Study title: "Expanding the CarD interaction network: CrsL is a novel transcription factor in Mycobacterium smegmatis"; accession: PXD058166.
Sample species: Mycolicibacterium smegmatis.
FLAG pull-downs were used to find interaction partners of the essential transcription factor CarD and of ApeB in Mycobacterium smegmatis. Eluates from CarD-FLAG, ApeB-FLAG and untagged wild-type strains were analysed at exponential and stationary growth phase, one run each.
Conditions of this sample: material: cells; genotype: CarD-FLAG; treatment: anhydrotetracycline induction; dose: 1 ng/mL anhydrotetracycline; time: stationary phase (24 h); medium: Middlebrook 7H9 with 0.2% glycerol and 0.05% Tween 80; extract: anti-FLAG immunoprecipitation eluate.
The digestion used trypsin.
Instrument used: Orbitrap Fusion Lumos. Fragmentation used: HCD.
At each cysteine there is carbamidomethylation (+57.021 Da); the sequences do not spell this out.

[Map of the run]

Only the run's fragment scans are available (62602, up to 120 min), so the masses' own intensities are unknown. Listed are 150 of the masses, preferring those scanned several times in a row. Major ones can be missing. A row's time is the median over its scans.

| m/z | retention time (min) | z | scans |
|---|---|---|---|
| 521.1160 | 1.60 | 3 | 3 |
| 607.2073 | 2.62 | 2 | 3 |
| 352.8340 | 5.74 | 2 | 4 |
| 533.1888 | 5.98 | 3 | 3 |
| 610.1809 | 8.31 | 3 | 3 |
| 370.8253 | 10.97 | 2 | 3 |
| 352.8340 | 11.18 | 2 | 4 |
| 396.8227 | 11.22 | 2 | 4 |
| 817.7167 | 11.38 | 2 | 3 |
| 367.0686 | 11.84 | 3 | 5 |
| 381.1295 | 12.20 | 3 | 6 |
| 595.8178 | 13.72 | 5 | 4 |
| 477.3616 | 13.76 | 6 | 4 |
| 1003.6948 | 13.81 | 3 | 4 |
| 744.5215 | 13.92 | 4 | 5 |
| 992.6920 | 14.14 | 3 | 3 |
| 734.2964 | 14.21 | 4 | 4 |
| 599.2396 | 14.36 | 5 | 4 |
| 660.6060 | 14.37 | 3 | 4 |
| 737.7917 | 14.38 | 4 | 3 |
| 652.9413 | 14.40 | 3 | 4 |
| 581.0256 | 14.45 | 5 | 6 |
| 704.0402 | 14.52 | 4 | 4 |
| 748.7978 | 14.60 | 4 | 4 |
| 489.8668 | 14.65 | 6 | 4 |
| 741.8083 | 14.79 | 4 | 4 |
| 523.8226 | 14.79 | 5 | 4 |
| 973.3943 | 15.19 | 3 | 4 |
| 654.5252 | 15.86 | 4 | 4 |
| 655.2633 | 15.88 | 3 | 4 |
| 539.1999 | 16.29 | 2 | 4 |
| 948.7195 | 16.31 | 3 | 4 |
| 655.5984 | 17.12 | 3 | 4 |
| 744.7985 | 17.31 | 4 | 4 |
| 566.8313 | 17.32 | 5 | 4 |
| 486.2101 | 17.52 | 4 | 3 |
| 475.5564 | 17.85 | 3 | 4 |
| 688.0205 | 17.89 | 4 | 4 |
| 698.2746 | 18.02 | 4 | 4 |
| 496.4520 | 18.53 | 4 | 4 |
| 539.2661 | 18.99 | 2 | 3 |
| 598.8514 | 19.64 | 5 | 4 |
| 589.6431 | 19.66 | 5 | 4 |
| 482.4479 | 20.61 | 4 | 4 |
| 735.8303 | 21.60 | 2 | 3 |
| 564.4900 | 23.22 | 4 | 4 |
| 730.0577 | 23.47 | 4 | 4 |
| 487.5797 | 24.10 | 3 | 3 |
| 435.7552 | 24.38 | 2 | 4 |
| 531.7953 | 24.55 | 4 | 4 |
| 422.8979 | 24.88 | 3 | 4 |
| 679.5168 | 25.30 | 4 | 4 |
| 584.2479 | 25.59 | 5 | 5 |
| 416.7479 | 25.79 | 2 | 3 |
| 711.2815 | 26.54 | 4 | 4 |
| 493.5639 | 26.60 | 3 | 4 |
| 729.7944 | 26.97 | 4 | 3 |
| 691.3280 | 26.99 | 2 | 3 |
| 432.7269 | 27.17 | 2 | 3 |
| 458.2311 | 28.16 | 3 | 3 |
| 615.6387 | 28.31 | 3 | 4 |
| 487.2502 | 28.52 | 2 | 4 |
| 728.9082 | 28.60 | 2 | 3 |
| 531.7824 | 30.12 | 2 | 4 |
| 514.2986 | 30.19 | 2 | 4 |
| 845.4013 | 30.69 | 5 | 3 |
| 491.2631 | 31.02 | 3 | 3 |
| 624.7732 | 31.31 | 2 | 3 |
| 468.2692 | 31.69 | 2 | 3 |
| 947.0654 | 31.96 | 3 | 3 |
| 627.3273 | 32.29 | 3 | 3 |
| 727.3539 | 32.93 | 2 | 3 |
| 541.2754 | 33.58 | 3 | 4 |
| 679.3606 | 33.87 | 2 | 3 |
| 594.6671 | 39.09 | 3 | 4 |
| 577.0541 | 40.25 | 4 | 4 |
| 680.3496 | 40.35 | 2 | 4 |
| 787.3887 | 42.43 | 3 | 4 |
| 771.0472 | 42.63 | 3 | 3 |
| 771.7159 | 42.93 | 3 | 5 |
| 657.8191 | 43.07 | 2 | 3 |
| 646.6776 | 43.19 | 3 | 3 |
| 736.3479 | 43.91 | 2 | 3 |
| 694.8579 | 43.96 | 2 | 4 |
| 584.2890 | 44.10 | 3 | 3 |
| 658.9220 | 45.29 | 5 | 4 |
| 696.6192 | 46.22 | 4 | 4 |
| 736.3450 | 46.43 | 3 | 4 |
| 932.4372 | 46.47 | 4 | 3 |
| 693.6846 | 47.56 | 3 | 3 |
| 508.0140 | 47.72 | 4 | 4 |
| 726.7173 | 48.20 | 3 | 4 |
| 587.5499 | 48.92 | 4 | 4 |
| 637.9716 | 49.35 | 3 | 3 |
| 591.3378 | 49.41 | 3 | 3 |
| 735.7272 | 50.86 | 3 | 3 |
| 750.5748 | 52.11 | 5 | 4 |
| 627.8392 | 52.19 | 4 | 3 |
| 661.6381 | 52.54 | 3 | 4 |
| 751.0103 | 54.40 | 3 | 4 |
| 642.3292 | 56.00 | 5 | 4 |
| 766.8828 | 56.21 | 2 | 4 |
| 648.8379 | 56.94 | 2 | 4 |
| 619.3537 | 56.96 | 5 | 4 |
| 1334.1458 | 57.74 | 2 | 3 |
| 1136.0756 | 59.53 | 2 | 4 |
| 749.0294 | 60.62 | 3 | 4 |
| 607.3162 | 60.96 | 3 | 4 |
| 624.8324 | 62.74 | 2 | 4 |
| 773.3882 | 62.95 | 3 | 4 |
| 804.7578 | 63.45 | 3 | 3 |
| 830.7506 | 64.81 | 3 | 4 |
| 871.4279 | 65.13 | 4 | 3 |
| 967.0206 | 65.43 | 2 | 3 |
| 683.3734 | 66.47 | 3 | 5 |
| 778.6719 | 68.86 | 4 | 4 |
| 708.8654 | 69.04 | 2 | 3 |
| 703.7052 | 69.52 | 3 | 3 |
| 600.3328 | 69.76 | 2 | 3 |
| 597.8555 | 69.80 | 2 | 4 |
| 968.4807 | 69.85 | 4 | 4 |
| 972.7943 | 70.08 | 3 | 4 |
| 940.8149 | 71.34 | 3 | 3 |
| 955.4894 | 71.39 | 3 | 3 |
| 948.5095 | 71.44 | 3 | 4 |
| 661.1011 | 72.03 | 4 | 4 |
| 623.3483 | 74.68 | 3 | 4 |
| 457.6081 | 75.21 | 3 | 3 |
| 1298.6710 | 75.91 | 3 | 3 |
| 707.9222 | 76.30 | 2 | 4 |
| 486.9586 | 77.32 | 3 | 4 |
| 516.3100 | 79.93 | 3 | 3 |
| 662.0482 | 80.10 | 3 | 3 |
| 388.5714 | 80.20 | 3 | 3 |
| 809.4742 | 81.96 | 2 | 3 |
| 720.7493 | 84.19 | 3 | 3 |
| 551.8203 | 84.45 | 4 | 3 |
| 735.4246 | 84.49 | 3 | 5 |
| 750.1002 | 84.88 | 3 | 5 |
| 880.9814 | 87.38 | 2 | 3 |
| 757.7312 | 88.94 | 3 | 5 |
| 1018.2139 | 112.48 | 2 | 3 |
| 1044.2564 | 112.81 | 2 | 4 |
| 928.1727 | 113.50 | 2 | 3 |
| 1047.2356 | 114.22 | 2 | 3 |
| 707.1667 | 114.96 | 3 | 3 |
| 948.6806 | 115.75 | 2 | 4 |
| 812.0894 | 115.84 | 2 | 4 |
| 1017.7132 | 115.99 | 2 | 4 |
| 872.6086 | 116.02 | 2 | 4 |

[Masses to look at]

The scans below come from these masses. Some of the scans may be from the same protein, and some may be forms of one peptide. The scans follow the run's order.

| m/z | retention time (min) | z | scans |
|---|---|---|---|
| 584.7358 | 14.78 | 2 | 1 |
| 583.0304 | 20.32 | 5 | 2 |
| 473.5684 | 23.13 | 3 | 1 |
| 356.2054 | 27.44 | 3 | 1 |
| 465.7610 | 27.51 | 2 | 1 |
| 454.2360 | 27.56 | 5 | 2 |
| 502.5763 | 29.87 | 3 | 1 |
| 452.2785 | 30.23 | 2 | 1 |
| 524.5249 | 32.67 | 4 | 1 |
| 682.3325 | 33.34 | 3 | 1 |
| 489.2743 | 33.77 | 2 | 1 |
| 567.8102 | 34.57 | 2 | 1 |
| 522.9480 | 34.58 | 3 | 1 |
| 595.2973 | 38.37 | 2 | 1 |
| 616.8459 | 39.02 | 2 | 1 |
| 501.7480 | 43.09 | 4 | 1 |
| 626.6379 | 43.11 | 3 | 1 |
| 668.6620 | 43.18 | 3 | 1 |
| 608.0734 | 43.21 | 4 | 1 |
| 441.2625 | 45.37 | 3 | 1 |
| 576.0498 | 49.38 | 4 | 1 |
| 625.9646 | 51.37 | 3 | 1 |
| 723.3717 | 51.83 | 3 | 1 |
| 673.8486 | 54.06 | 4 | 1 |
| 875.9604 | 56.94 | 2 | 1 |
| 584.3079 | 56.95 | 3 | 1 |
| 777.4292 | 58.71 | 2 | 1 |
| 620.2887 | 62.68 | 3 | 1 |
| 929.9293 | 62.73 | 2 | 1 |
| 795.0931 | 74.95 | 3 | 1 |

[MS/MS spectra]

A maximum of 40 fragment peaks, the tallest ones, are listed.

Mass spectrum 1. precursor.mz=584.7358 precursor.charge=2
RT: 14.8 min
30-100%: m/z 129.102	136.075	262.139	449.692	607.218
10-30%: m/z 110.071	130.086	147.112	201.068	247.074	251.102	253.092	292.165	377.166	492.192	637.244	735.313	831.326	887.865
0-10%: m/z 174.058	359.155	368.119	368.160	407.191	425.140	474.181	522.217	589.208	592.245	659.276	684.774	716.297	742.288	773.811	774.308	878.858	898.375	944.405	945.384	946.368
Leading candidate: no peptide assigned

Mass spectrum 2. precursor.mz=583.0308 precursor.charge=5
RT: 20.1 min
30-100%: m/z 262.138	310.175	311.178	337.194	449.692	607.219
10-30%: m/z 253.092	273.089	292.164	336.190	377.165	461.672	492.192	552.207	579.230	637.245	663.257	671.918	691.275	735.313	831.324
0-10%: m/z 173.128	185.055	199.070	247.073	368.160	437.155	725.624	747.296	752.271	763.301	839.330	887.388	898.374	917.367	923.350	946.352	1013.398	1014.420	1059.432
Leading candidate: none found

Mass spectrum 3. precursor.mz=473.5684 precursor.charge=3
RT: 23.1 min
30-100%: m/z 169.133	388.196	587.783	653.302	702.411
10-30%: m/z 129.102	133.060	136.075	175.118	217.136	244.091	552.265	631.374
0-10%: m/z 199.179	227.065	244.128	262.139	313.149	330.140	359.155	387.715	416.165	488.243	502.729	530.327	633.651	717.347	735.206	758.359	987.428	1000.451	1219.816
Leading candidate: LMAVNDMRPSER
Probability correct: 99%
From: Serine/threonine protein phosphatase PstP (MSMEG_0033, A0QNG5)
Fragment ions:
  175.118 y1
  217.136 a2
  388.196 y6++
  488.243 y4
  502.729 y8++
  552.265 y9++
  587.783 y10++
  653.302 y11++
  758.359 y6-NH3
  987.428 y8-NH3

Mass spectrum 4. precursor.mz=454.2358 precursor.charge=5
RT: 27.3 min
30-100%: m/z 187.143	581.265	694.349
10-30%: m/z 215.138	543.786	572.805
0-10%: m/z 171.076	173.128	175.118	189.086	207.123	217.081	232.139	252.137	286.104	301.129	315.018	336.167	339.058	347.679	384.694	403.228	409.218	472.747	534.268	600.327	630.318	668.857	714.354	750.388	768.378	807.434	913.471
Leading candidate: IRSERPAFELHYPHMVER
Probability correct: 90%
From: Cytochrome c oxidase subunit 1 (ctaD, I7G2W4)
Fragment ions:
  175.118 y1
  336.167 y5++
  384.694 y6++
  403.228 y3
  534.268 y4
  543.786 b9++
  600.327 b10++
  668.857 b11++
  750.388 b12++
  768.378 y6

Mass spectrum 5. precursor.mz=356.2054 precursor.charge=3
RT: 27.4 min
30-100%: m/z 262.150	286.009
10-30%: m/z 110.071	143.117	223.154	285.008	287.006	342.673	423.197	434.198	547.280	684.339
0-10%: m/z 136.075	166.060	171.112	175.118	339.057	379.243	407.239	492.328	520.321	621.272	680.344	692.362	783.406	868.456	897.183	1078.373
Leading candidate: LGLVHIGDSR
Probability correct: 99%
From: Serine/threonine protein phosphatase PstP (MSMEG_0033, A0QNG5)
Fragment ions:
  110.071 H immonium
  143.117 a2
  171.112 b2
  175.118 y1
  262.150 y2
  342.673 y6++
  407.239 int. GLVH
  423.197 int. HIGD
  434.198 y4
  492.328 a5
  520.321 b5
  547.280 y5
  684.339 y6
  783.406 y7

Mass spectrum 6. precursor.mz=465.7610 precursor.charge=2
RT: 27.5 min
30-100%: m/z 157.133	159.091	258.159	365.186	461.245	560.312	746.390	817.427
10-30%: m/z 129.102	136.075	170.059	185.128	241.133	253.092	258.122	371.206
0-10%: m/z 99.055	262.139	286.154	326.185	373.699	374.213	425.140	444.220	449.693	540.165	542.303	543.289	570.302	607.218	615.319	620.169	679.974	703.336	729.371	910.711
Leading candidate: IAWVSQAR
Probability correct: 99%
From: Transcriptional regulator WhiB (whiB, A0R5I1)
Fragment ions:
  157.133 a2
  159.091 W immonium
  185.128 b2
  258.122 int. AW
  258.159 int. WV-CO
  286.154 int. WV
  365.186 y6-NH3++
  371.206 b3
  373.699 y6++
  374.213 y3
  444.220 y4-NH3
  461.245 y4
  542.303 y5-H2O
  543.289 y5-NH3
  560.312 y5
  729.371 y6-NH3
  746.390 y6
  817.427 y7

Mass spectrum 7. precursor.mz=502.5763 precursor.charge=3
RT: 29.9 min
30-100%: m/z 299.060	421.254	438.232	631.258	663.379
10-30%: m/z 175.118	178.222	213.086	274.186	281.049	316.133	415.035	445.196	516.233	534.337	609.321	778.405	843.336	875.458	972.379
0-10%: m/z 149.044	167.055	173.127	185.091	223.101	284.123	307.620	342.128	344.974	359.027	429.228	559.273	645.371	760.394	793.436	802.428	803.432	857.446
Leading candidate: CRQADPDELFVR
Probability correct: 99%
From: Transcriptional regulator WhiB (whiB, A0R5I1)
Fragment ions:
  175.118 y1
  185.091 int. DP-CO
  213.086 int. DP
  223.101 b3++
  274.186 y2
  284.123 int. ADP
  307.620 b5-NH3++
  316.133 b5++
  342.128 int. PDE
  421.254 y3
  429.228 y7-H2O++
  438.232 y7++
  445.196 b3
  516.233 b4
  534.337 y4
  631.258 b5
  645.371 y5-H2O
  663.379 y5
  760.394 y6-H2O
  778.405 y6
  843.336 b7
  857.446 y7-H2O
  875.458 y7
  972.379 b8

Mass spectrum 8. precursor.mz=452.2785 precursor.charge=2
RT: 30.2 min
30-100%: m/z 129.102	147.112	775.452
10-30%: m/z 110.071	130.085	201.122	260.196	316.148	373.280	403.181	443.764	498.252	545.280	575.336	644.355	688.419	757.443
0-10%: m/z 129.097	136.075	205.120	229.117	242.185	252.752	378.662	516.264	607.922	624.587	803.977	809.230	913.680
Leading candidate: KSVTLDLK
Probability correct: 80%
Other candidates: something else (prob. 20%)
From: L-carnitine dehydratase/bile acid-inducible protein F (MSMEG_2171, A0QUD7), if the peptide is right
Fragment ions:
  129.102 y1-H2O
  130.085 y1-NH3
  147.112 y1
  201.122 int. VT
  229.117 int. LD
  242.185 y2-H2O
  260.196 y2
  443.764 precursor-NH3++
  644.355 b6
  688.419 y6
  757.443 b7
  775.452 y7

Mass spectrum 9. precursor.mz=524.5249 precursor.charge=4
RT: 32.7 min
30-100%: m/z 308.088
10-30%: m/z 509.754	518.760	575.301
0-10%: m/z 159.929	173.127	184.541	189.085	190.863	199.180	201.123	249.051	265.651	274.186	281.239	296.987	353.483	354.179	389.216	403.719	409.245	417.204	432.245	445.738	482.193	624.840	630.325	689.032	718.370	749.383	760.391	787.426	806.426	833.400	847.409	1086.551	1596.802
Leading candidate: NDRIHAVTELVEGQTPSTK
Probability correct: 90%
From: Large ribosomal subunit protein uL4 (rplD, A0QSD2)
Fragment ions:
  354.179 b6++
  403.719 b7++
  432.245 y4
  509.754 b9-H2O++
  518.760 b9++
  575.301 b10++
  624.840 b11++
  718.370 y7
  806.426 b7
  847.409 y8
  1596.802 y15

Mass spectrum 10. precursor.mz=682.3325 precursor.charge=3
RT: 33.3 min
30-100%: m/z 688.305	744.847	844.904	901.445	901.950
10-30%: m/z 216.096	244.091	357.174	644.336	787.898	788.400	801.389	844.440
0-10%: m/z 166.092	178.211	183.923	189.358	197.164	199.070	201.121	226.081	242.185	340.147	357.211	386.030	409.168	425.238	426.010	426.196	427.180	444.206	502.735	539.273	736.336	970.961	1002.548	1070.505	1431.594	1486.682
Leading candidate: NELSLIGANENRDNLGCR
Probability correct: 90%
From: Serine/threonine protein phosphatase PstP (MSMEG_0033, A0QNG5)
Fragment ions:
  201.121 int. LS
  216.096 a2
  226.081 b2-H2O
  244.091 b2
  340.147 b3-NH3
  357.174 b3
  426.196 b4-H2O
  427.180 b4-NH3
  444.206 b4
  502.735 y8++
  539.273 b5-H2O
  688.305 y12++
  736.336 y13-NH3++
  744.847 y13++
  801.389 y14++
  844.904 y15++
  901.445 y16++
  901.950 y16++ isotope

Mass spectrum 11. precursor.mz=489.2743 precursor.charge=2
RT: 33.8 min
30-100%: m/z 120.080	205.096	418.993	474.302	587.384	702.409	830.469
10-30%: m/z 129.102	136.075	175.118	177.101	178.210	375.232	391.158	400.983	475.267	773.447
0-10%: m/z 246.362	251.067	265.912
Leading candidate: FGADIVVTR
Probability correct: 99%
From: UPF0336 protein MSMEI_1304 (MSMEI_1304, I7FFY1)
Fragment ions:
  120.080 F immonium
  175.118 y1
  177.101 a2
  205.096 b2
  375.232 y3
  391.158 b4
  474.302 y4
  587.384 y5
  702.409 y6
  773.447 y7
  830.469 y8

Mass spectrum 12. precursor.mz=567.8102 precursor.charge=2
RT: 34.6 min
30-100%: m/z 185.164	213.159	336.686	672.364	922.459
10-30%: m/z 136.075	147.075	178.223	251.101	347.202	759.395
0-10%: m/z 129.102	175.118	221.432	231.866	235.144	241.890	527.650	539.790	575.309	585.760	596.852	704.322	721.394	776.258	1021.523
Leading candidate: IVYSPLDATR
Probability correct: 99%
From: Hydrogenase expression/formation protein HypD (MSMEI_2218, I7FIS4)
Fragment ions:
  136.075 Y immonium
  175.118 y1
  185.164 a2
  213.159 b2
  251.101 int. YS
  336.686 y6++
  347.202 y3
  575.309 y5
  672.364 y6
  759.395 y7
  922.459 y8
  1021.523 y9

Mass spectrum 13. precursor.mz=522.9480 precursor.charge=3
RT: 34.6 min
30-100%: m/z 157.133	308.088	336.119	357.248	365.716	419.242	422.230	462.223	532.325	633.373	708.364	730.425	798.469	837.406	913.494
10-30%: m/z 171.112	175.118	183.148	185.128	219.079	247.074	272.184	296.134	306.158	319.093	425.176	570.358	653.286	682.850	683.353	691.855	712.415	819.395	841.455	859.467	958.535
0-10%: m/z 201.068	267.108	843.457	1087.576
Leading candidate: ALTGHEVEPTLIMR
Probability correct: 99%
From: Serine/threonine protein phosphatase PstP (MSMEG_0033, A0QNG5)
Fragment ions:
  157.133 a2
  175.118 y1
  185.128 b2
  267.108 int. HE
  296.134 int. TGH
  306.158 y2
  365.716 y6++
  419.242 y3
  425.176 int. TGHE
  532.325 y4
  633.373 y5
  682.850 y12-H2O++
  683.353 y12-H2O++ isotope
  691.855 y12++
  708.364 b7
  712.415 y6-H2O
  730.425 y6
  819.395 b8-H2O
  837.406 b8
  841.455 y7-H2O
  859.467 y7
  958.535 y8
  1087.576 y9

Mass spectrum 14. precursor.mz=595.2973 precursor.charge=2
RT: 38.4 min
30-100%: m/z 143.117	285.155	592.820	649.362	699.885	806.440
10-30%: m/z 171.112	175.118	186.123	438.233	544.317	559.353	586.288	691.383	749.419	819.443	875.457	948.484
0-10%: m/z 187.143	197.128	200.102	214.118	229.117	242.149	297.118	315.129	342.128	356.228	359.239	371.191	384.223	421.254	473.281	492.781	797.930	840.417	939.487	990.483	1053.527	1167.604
Relative to scan 7, the neutral mass is about 316.13 Da lighter. The peaks in common include scan 7's y1, y3, y7 and y7++. Shifted by that mass: that scan's b4 to 200.102 (b2 here), b5 to 315.129 (b3 here).
Leading candidate: QADPDELFVR
Probability correct: 90%
From: Transcriptional regulator WhiB (whiB, A0R5I1)
Fragment ions:
  175.118 y1
  200.102 b2
  297.118 b3-H2O
  315.129 b3
  421.254 y3
  438.233 y7++
  586.288 precursor-H2O++
  875.457 y7
  990.483 y8
Apparently also in the isolation window: AAVEQFANALR, 2+, precursor 595.32. Ions: b3 242.149, y3 359.239, b4 371.191, y4 473.281, y5 544.317, y6 691.383, y7 819.443, y8 948.484

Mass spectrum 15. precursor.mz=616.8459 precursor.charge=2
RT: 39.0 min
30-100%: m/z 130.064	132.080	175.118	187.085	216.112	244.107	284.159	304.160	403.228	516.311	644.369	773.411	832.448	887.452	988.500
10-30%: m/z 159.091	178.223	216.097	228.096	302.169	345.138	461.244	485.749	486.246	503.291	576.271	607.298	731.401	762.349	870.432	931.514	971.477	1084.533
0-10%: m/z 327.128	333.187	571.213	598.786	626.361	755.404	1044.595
Leading candidate: STLVTLDVAGTR
Probability correct: 99%
From: Uncharacterized protein (MSMEI_6243, I7GGE7)
Fragment ions:
  175.118 y1
  284.159 b3-H2O
  302.169 b3
  333.187 y3
  503.291 y5
  731.401 y7
  832.448 y8
  931.514 y9
  1044.595 y10

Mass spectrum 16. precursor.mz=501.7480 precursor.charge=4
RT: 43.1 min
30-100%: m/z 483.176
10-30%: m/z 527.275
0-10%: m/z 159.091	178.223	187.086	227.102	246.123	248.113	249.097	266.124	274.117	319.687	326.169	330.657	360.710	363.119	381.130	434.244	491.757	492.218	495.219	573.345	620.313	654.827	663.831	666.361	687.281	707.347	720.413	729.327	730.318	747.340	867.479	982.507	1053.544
Leading candidate: QHPEVSSWADFFAAQRK
Probability correct: 99%
From: Transcriptional regulator WhiB (whiB, A0R5I1)
Fragment ions:
  159.091 W immonium
  248.113 b2-H2O
  249.097 b2-NH3
  266.124 b2
  326.169 int. PEV
  330.657 b6-H2O++
  360.710 y6++
  434.244 y7++
  491.757 y8++
  492.218 b4
  527.275 y9++
  573.345 y5
  620.313 y10++
  654.827 y11-H2O++
  663.831 y11++
  707.347 y12++
  720.413 y6
  747.340 b7-H2O
  867.479 y7
  982.507 y8
  1053.544 y9

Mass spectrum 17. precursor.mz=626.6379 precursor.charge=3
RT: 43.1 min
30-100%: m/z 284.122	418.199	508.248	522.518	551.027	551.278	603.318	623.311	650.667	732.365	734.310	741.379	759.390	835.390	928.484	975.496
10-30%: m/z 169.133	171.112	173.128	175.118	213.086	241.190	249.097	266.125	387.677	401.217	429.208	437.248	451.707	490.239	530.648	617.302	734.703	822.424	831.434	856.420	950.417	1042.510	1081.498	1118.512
Leading candidate: WRPAFTPADPDEFTAR at M+1
Probability correct: 90%
From: Uncharacterized protein (MSMEI_6243, I7GGE7)
Fragment ions:
  175.118 y1
  284.122 int. PAD
  418.199 y7++
  623.311 y5
  741.379 b6-H2O
  759.390 b6
  835.390 y7
  950.417 y8
  1042.510 b9
  1118.512 y10

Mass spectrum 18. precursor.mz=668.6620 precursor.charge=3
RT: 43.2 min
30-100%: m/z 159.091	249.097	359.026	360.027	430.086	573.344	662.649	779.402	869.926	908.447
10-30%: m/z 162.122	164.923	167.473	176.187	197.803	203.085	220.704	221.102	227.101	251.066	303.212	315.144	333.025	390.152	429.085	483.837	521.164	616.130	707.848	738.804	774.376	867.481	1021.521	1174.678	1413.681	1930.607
Leading candidate: QHPEVSSWADFFAAQRK
Probability correct: 90%
From: Transcriptional regulator WhiB (whiB, A0R5I1)
Fragment ions:
  159.091 W immonium
  249.097 b2-NH3
  303.212 y2
  573.344 y5
  662.649 precursor-H2O+++
  867.481 y7
  869.926 y15++
  1413.681 y12

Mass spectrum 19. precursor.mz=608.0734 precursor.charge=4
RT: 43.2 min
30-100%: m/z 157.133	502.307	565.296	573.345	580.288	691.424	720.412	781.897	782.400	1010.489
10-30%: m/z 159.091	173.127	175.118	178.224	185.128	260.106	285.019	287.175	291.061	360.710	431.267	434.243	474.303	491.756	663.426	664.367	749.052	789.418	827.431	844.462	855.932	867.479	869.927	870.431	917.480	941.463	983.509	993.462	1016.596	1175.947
Relative to scan 18, the neutral mass is about 425.30 Da heavier. The peaks in common include that scan's y5, y7 and y15++.
Leading candidate: ALLKQHPEVSSWADFFAAQRK
Probability correct: 90%
From: Transcriptional regulator WhiB (whiB, A0R5I1)
Fragment ions:
  157.133 a2
  159.091 W immonium
  185.128 b2
  287.175 y5++
  360.710 y6++
  431.267 y3
  434.243 y7++
  491.756 y8++
  502.307 y4
  573.345 y5
  580.288 y15+++
  663.426 a6
  691.424 b6
  720.412 y6
  749.052 y19+++
  781.897 b14++
  782.400 b14++ isotope
  867.479 y7
  869.927 y15++
  870.431 y15++ isotope

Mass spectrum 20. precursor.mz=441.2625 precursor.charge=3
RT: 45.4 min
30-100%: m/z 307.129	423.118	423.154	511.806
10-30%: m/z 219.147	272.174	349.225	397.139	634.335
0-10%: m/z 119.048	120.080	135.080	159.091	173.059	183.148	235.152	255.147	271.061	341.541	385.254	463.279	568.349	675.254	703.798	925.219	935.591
Leading candidate: WLPLDVGRPLR
Probability correct: 99%
From: Uncharacterized protein (MSMEI_6243, I7GGE7)
Fragment ions:
  159.091 W immonium
  272.174 a2
  341.541 y9+++
  349.225 y6++
  385.254 y3
  463.279 y8++
  511.806 y9++
  568.349 y10++

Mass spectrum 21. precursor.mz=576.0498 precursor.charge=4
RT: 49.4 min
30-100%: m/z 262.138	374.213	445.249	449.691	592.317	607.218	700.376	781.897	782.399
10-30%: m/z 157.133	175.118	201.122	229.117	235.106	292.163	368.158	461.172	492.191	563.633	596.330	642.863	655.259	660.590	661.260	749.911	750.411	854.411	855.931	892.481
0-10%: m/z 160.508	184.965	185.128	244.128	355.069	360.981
Relative to scan 19, this peptide measures about 128.09 Da lighter. The peaks in common include scan 19's b2 and b14++. Shifted by that mass: that scan's y4 to 374.213 (y3 here), y5 to 445.249 (y4 here), y6 to 592.317 (y5 here).
Leading candidate: ALLKQHPEVSSWADFFAAQR
Probability correct: 90%
From: Transcriptional regulator WhiB (whiB, A0R5I1)
Fragment ions:
  157.133 a2
  175.118 y1
  185.128 b2
  374.213 y3
  445.249 y4
  592.317 y5
  781.897 b14++
  782.399 b14++ isotope
  854.411 y7

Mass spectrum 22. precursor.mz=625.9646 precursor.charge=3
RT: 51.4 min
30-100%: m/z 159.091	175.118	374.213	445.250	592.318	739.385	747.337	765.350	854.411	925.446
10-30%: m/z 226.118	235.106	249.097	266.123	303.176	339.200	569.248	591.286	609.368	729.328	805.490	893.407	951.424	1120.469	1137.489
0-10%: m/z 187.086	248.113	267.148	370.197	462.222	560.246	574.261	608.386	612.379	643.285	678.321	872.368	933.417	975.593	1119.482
Against scan 16, the neutral mass is about 128.09 Da lighter. Shared peaks include that scan's b2. Moved by the same mass, divided by the ion's charge: that scan's y5 to 445.250 (y4 here), y6 to 592.318 (y5 here), y7 to 739.385 (y6 here), y7++ to 370.197 (y6++ here), y8 to 854.411 (y7 here).
Leading candidate: QHPEVSSWADFFAAQR
Probability correct: 99%
From: Transcriptional regulator WhiB (whiB, A0R5I1)
Fragment ions:
  159.091 W immonium
  175.118 y1
  248.113 b2-H2O
  249.097 b2-NH3
  266.123 b2
  303.176 y2
  370.197 y6++
  374.213 y3
  445.250 y4
  560.246 b10-H2O++
  569.248 b10++
  574.261 b5-NH3
  591.286 b5
  592.318 y5
  678.321 b6
  739.385 y6
  747.337 b7-H2O
  765.350 b7
  854.411 y7
  925.446 y8
  933.417 b8-H2O
  951.424 b8
  1119.482 b10-H2O
  1120.469 b10-NH3
  1137.489 b10

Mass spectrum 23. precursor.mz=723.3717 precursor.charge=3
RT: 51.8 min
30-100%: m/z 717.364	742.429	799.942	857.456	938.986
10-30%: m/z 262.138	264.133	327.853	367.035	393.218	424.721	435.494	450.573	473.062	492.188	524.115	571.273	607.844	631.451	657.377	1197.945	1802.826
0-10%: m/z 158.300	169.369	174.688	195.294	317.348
Leading candidate: QYYDDGLVQLDREAITLR
Probability correct: 90%
From: Uncharacterized protein (MSMEI_6243, I7GGE7)
Fragment ions:
  264.133 a2
  607.844 y10++
  657.377 y11++
  717.364 precursor-H2O+++
  742.429 y13++
  799.942 y14++
  857.456 y15++
  938.986 y16++

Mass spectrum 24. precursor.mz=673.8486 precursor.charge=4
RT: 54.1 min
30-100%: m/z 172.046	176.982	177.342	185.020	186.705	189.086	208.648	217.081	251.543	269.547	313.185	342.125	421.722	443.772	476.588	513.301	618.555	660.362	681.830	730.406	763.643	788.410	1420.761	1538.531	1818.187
Leading candidate: no confident match

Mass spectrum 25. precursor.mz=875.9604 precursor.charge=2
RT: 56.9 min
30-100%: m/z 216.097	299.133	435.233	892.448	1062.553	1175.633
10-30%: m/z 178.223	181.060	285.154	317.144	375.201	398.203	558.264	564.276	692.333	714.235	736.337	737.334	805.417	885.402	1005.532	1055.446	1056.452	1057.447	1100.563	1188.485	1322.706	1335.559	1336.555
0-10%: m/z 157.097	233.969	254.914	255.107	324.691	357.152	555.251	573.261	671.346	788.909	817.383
Leading candidate: GVQGSFLGISLQEPYR
Probability correct: 99%
From: Serine/threonine protein phosphatase PstP (MSMEG_0033, A0QNG5)
Fragment ions:
  157.097 b2
  285.154 b3
  435.233 y3
  558.264 b6-H2O
  564.276 y4
  671.346 b7-H2O
  692.333 y5
  788.909 y14-H2O++
  805.417 y6
  892.448 y7
  1005.532 y8
  1062.553 y9
  1175.633 y10
  1322.706 y11

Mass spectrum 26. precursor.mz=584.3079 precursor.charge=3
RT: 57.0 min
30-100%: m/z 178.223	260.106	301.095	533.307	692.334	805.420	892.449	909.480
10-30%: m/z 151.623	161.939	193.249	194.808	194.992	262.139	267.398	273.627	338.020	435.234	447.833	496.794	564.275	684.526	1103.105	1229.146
The same neutral mass as scan 25, at another charge and at about the same time. Recurring here: scan 25's y3, y4, y5, y6 and y7.
Leading candidate: GVQGSFLGISLQEPYR
Probability correct: 90%
From: Serine/threonine protein phosphatase PstP (MSMEG_0033, A0QNG5)
Fragment ions:
  435.234 y3
  564.275 y4
  692.334 y5
  805.420 y6
  892.449 y7

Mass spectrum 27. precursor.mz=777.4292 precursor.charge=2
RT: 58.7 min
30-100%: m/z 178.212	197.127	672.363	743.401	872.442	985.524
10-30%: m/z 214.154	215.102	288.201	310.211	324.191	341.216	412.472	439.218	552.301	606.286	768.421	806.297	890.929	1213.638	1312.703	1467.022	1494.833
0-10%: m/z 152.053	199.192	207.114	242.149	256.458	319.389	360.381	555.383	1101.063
Leading candidate: QLVDLLEAGTPELR
Probability correct: 99%
From: Hydrogenase expression/formation protein HypD (MSMEI_2218, I7FIS4)
Fragment ions:
  214.154 a2
  215.102 int. VD
  242.149 b2
  288.201 y2
  324.191 b3-NH3
  341.216 b3
  439.218 b4-NH3
  552.301 b5-NH3
  672.363 y6
  743.401 y7
  768.421 precursor-H2O++
  872.442 y8
  985.524 y9
  1213.638 y11
  1312.703 y12

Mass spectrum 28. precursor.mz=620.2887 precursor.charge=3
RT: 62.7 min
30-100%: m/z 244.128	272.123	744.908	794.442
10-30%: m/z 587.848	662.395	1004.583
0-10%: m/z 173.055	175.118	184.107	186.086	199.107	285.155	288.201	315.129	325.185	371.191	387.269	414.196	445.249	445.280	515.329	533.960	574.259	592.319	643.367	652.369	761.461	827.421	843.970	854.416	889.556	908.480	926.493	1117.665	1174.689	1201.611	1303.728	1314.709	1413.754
Relative to scan 22, the neutral mass is about 17.03 Da lighter. Recurring here: that scan's y1, y4, y5 and y7. Moved by the same mass: scan 22's b5 to 574.259.
Leading candidate: [Gln->pyro-Glu]-QHPEVSSWADFFAAQR
Probability correct: 90%
From: Transcriptional regulator WhiB (whiB, A0R5I1)
Fragment ions:
  175.118 y1
  445.249 y4
  574.259 b5
  592.319 y5
  854.416 y7

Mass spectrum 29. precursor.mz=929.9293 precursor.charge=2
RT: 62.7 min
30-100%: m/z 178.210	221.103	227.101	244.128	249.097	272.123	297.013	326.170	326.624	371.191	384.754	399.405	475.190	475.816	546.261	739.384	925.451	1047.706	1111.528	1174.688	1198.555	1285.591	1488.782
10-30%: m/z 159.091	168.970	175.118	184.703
Relative to scan 22, this peptide measures about 17.03 Da lighter. Shared peaks include scan 22's y1, y6 and y8. Moved by the same mass: scan 22's b2 to 249.097.
Leading candidate: [Gln->pyro-Glu]-QHPEVSSWADFFAAQR
Probability correct: 99%
From: Transcriptional regulator WhiB (whiB, A0R5I1)
Fragment ions:
  159.091 W immonium
  175.118 y1
  221.103 a2
  227.101 int. PE
  249.097 b2
  326.170 int. PEV
  475.190 b4
  739.384 y6
  925.451 y8
  1111.528 y9
  1198.555 y10
  1285.591 y11

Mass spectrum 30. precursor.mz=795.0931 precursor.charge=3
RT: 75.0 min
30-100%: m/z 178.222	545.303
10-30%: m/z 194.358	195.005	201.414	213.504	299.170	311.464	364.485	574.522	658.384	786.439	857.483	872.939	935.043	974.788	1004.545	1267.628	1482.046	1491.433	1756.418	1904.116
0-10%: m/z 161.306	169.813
Leading candidate: AQVVAGLPGGTLDEAFAQIGELAR
Probability correct: 90%
From: Serine/threonine protein phosphatase PstP (MSMEG_0033, A0QNG5)
Fragment ions:
  299.170 b3
  545.303 y5
  658.384 y6
  786.439 y7
  857.483 y8
  872.939 y17++
  1004.545 y9

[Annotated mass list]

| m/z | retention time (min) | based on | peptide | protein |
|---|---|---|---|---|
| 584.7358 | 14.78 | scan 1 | not assigned | - |
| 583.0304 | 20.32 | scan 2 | not assigned | - |
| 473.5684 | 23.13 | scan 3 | LMAVNDMRPSER | Serine/threonine protein phosphatase PstP (A0QNG5) |
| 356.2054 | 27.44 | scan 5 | LGLVHIGDSR | Serine/threonine protein phosphatase PstP (A0QNG5) |
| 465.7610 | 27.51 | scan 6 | IAWVSQAR | whiB |
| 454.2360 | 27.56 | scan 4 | IRSERPAFELHYPHMVER | ctaD |
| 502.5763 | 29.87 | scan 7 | CRQADPDELFVR | whiB |
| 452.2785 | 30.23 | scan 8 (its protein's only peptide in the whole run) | KSVTLDLK (uncertain) | L-carnitine dehydratase/bile acid-inducible protein F (A0QUD7), if the peptide is right (rests on one peptide) |
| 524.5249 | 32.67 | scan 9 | NDRIHAVTELVEGQTPSTK | rplD |
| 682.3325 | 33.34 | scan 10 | NELSLIGANENRDNLGCR | Serine/threonine protein phosphatase PstP (A0QNG5) |
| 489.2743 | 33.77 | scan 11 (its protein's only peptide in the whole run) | FGADIVVTR | UPF0336 protein MSMEI_1304 (I7FFY1) (rests on one peptide) |
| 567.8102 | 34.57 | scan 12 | IVYSPLDATR | Hydrogenase expression/formation protein HypD (I7FIS4) |
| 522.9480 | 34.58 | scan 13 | ALTGHEVEPTLIMR | Serine/threonine protein phosphatase PstP (A0QNG5) |
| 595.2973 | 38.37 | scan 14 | QADPDELFVR | whiB |
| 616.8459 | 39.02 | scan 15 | STLVTLDVAGTR | Uncharacterized protein (I7GGE7) |
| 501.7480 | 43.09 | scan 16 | QHPEVSSWADFFAAQRK | whiB |
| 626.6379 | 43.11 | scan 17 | WRPAFTPADPDEFTAR at M+1 | Uncharacterized protein (I7GGE7) |
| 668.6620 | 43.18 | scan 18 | QHPEVSSWADFFAAQRK | whiB |
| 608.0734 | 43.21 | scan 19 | ALLKQHPEVSSWADFFAAQRK | whiB |
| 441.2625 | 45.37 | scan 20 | WLPLDVGRPLR | Uncharacterized protein (I7GGE7) |
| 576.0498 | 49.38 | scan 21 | ALLKQHPEVSSWADFFAAQR | whiB |
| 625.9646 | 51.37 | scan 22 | QHPEVSSWADFFAAQR | whiB |
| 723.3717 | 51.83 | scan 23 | QYYDDGLVQLDREAITLR | Uncharacterized protein (I7GGE7) |
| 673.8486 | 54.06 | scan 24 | not assigned | - |
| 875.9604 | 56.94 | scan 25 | GVQGSFLGISLQEPYR | Serine/threonine protein phosphatase PstP (A0QNG5) |
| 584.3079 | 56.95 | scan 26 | GVQGSFLGISLQEPYR | Serine/threonine protein phosphatase PstP (A0QNG5) |
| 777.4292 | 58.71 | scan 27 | QLVDLLEAGTPELR | Hydrogenase expression/formation protein HypD (I7FIS4) |
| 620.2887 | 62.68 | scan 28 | [Gln->pyro-Glu]-QHPEVSSWADFFAAQR | whiB |
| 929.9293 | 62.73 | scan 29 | [Gln->pyro-Glu]-QHPEVSSWADFFAAQR | whiB |
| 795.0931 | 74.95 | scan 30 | AQVVAGLPGGTLDEAFAQIGELAR | Serine/threonine protein phosphatase PstP (A0QNG5) |

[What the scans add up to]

- Scans 3, 5, 10, 13, 25, 26 and 30: 6 peptides of Serine/threonine protein phosphatase PstP (MSMEG_0033, A0QNG5). These scans cover residues 108-117, 162-175, 338-353 and 361-414 of its 512 residues.
- Scans 6, 7, 14, 16, 18, 19, 21, 22, 28 and 29: 7 peptides of Transcriptional regulator WhiB (whiB, A0R5I1). These scans cover residues 30-49 and 93-113 of its 118 residues.
- Scans 12 and 27: 2 peptides of Hydrogenase expression/formation protein HypD (MSMEI_2218, I7FIS4). These scans cover residues 114-123 and 231-244 of its 367 residues.
- Scans 15, 17, 20 and 23: 4 peptides of Uncharacterized protein (MSMEI_6243, I7GGE7). These scans cover residues 10-27 and 69-107 of its 114 residues.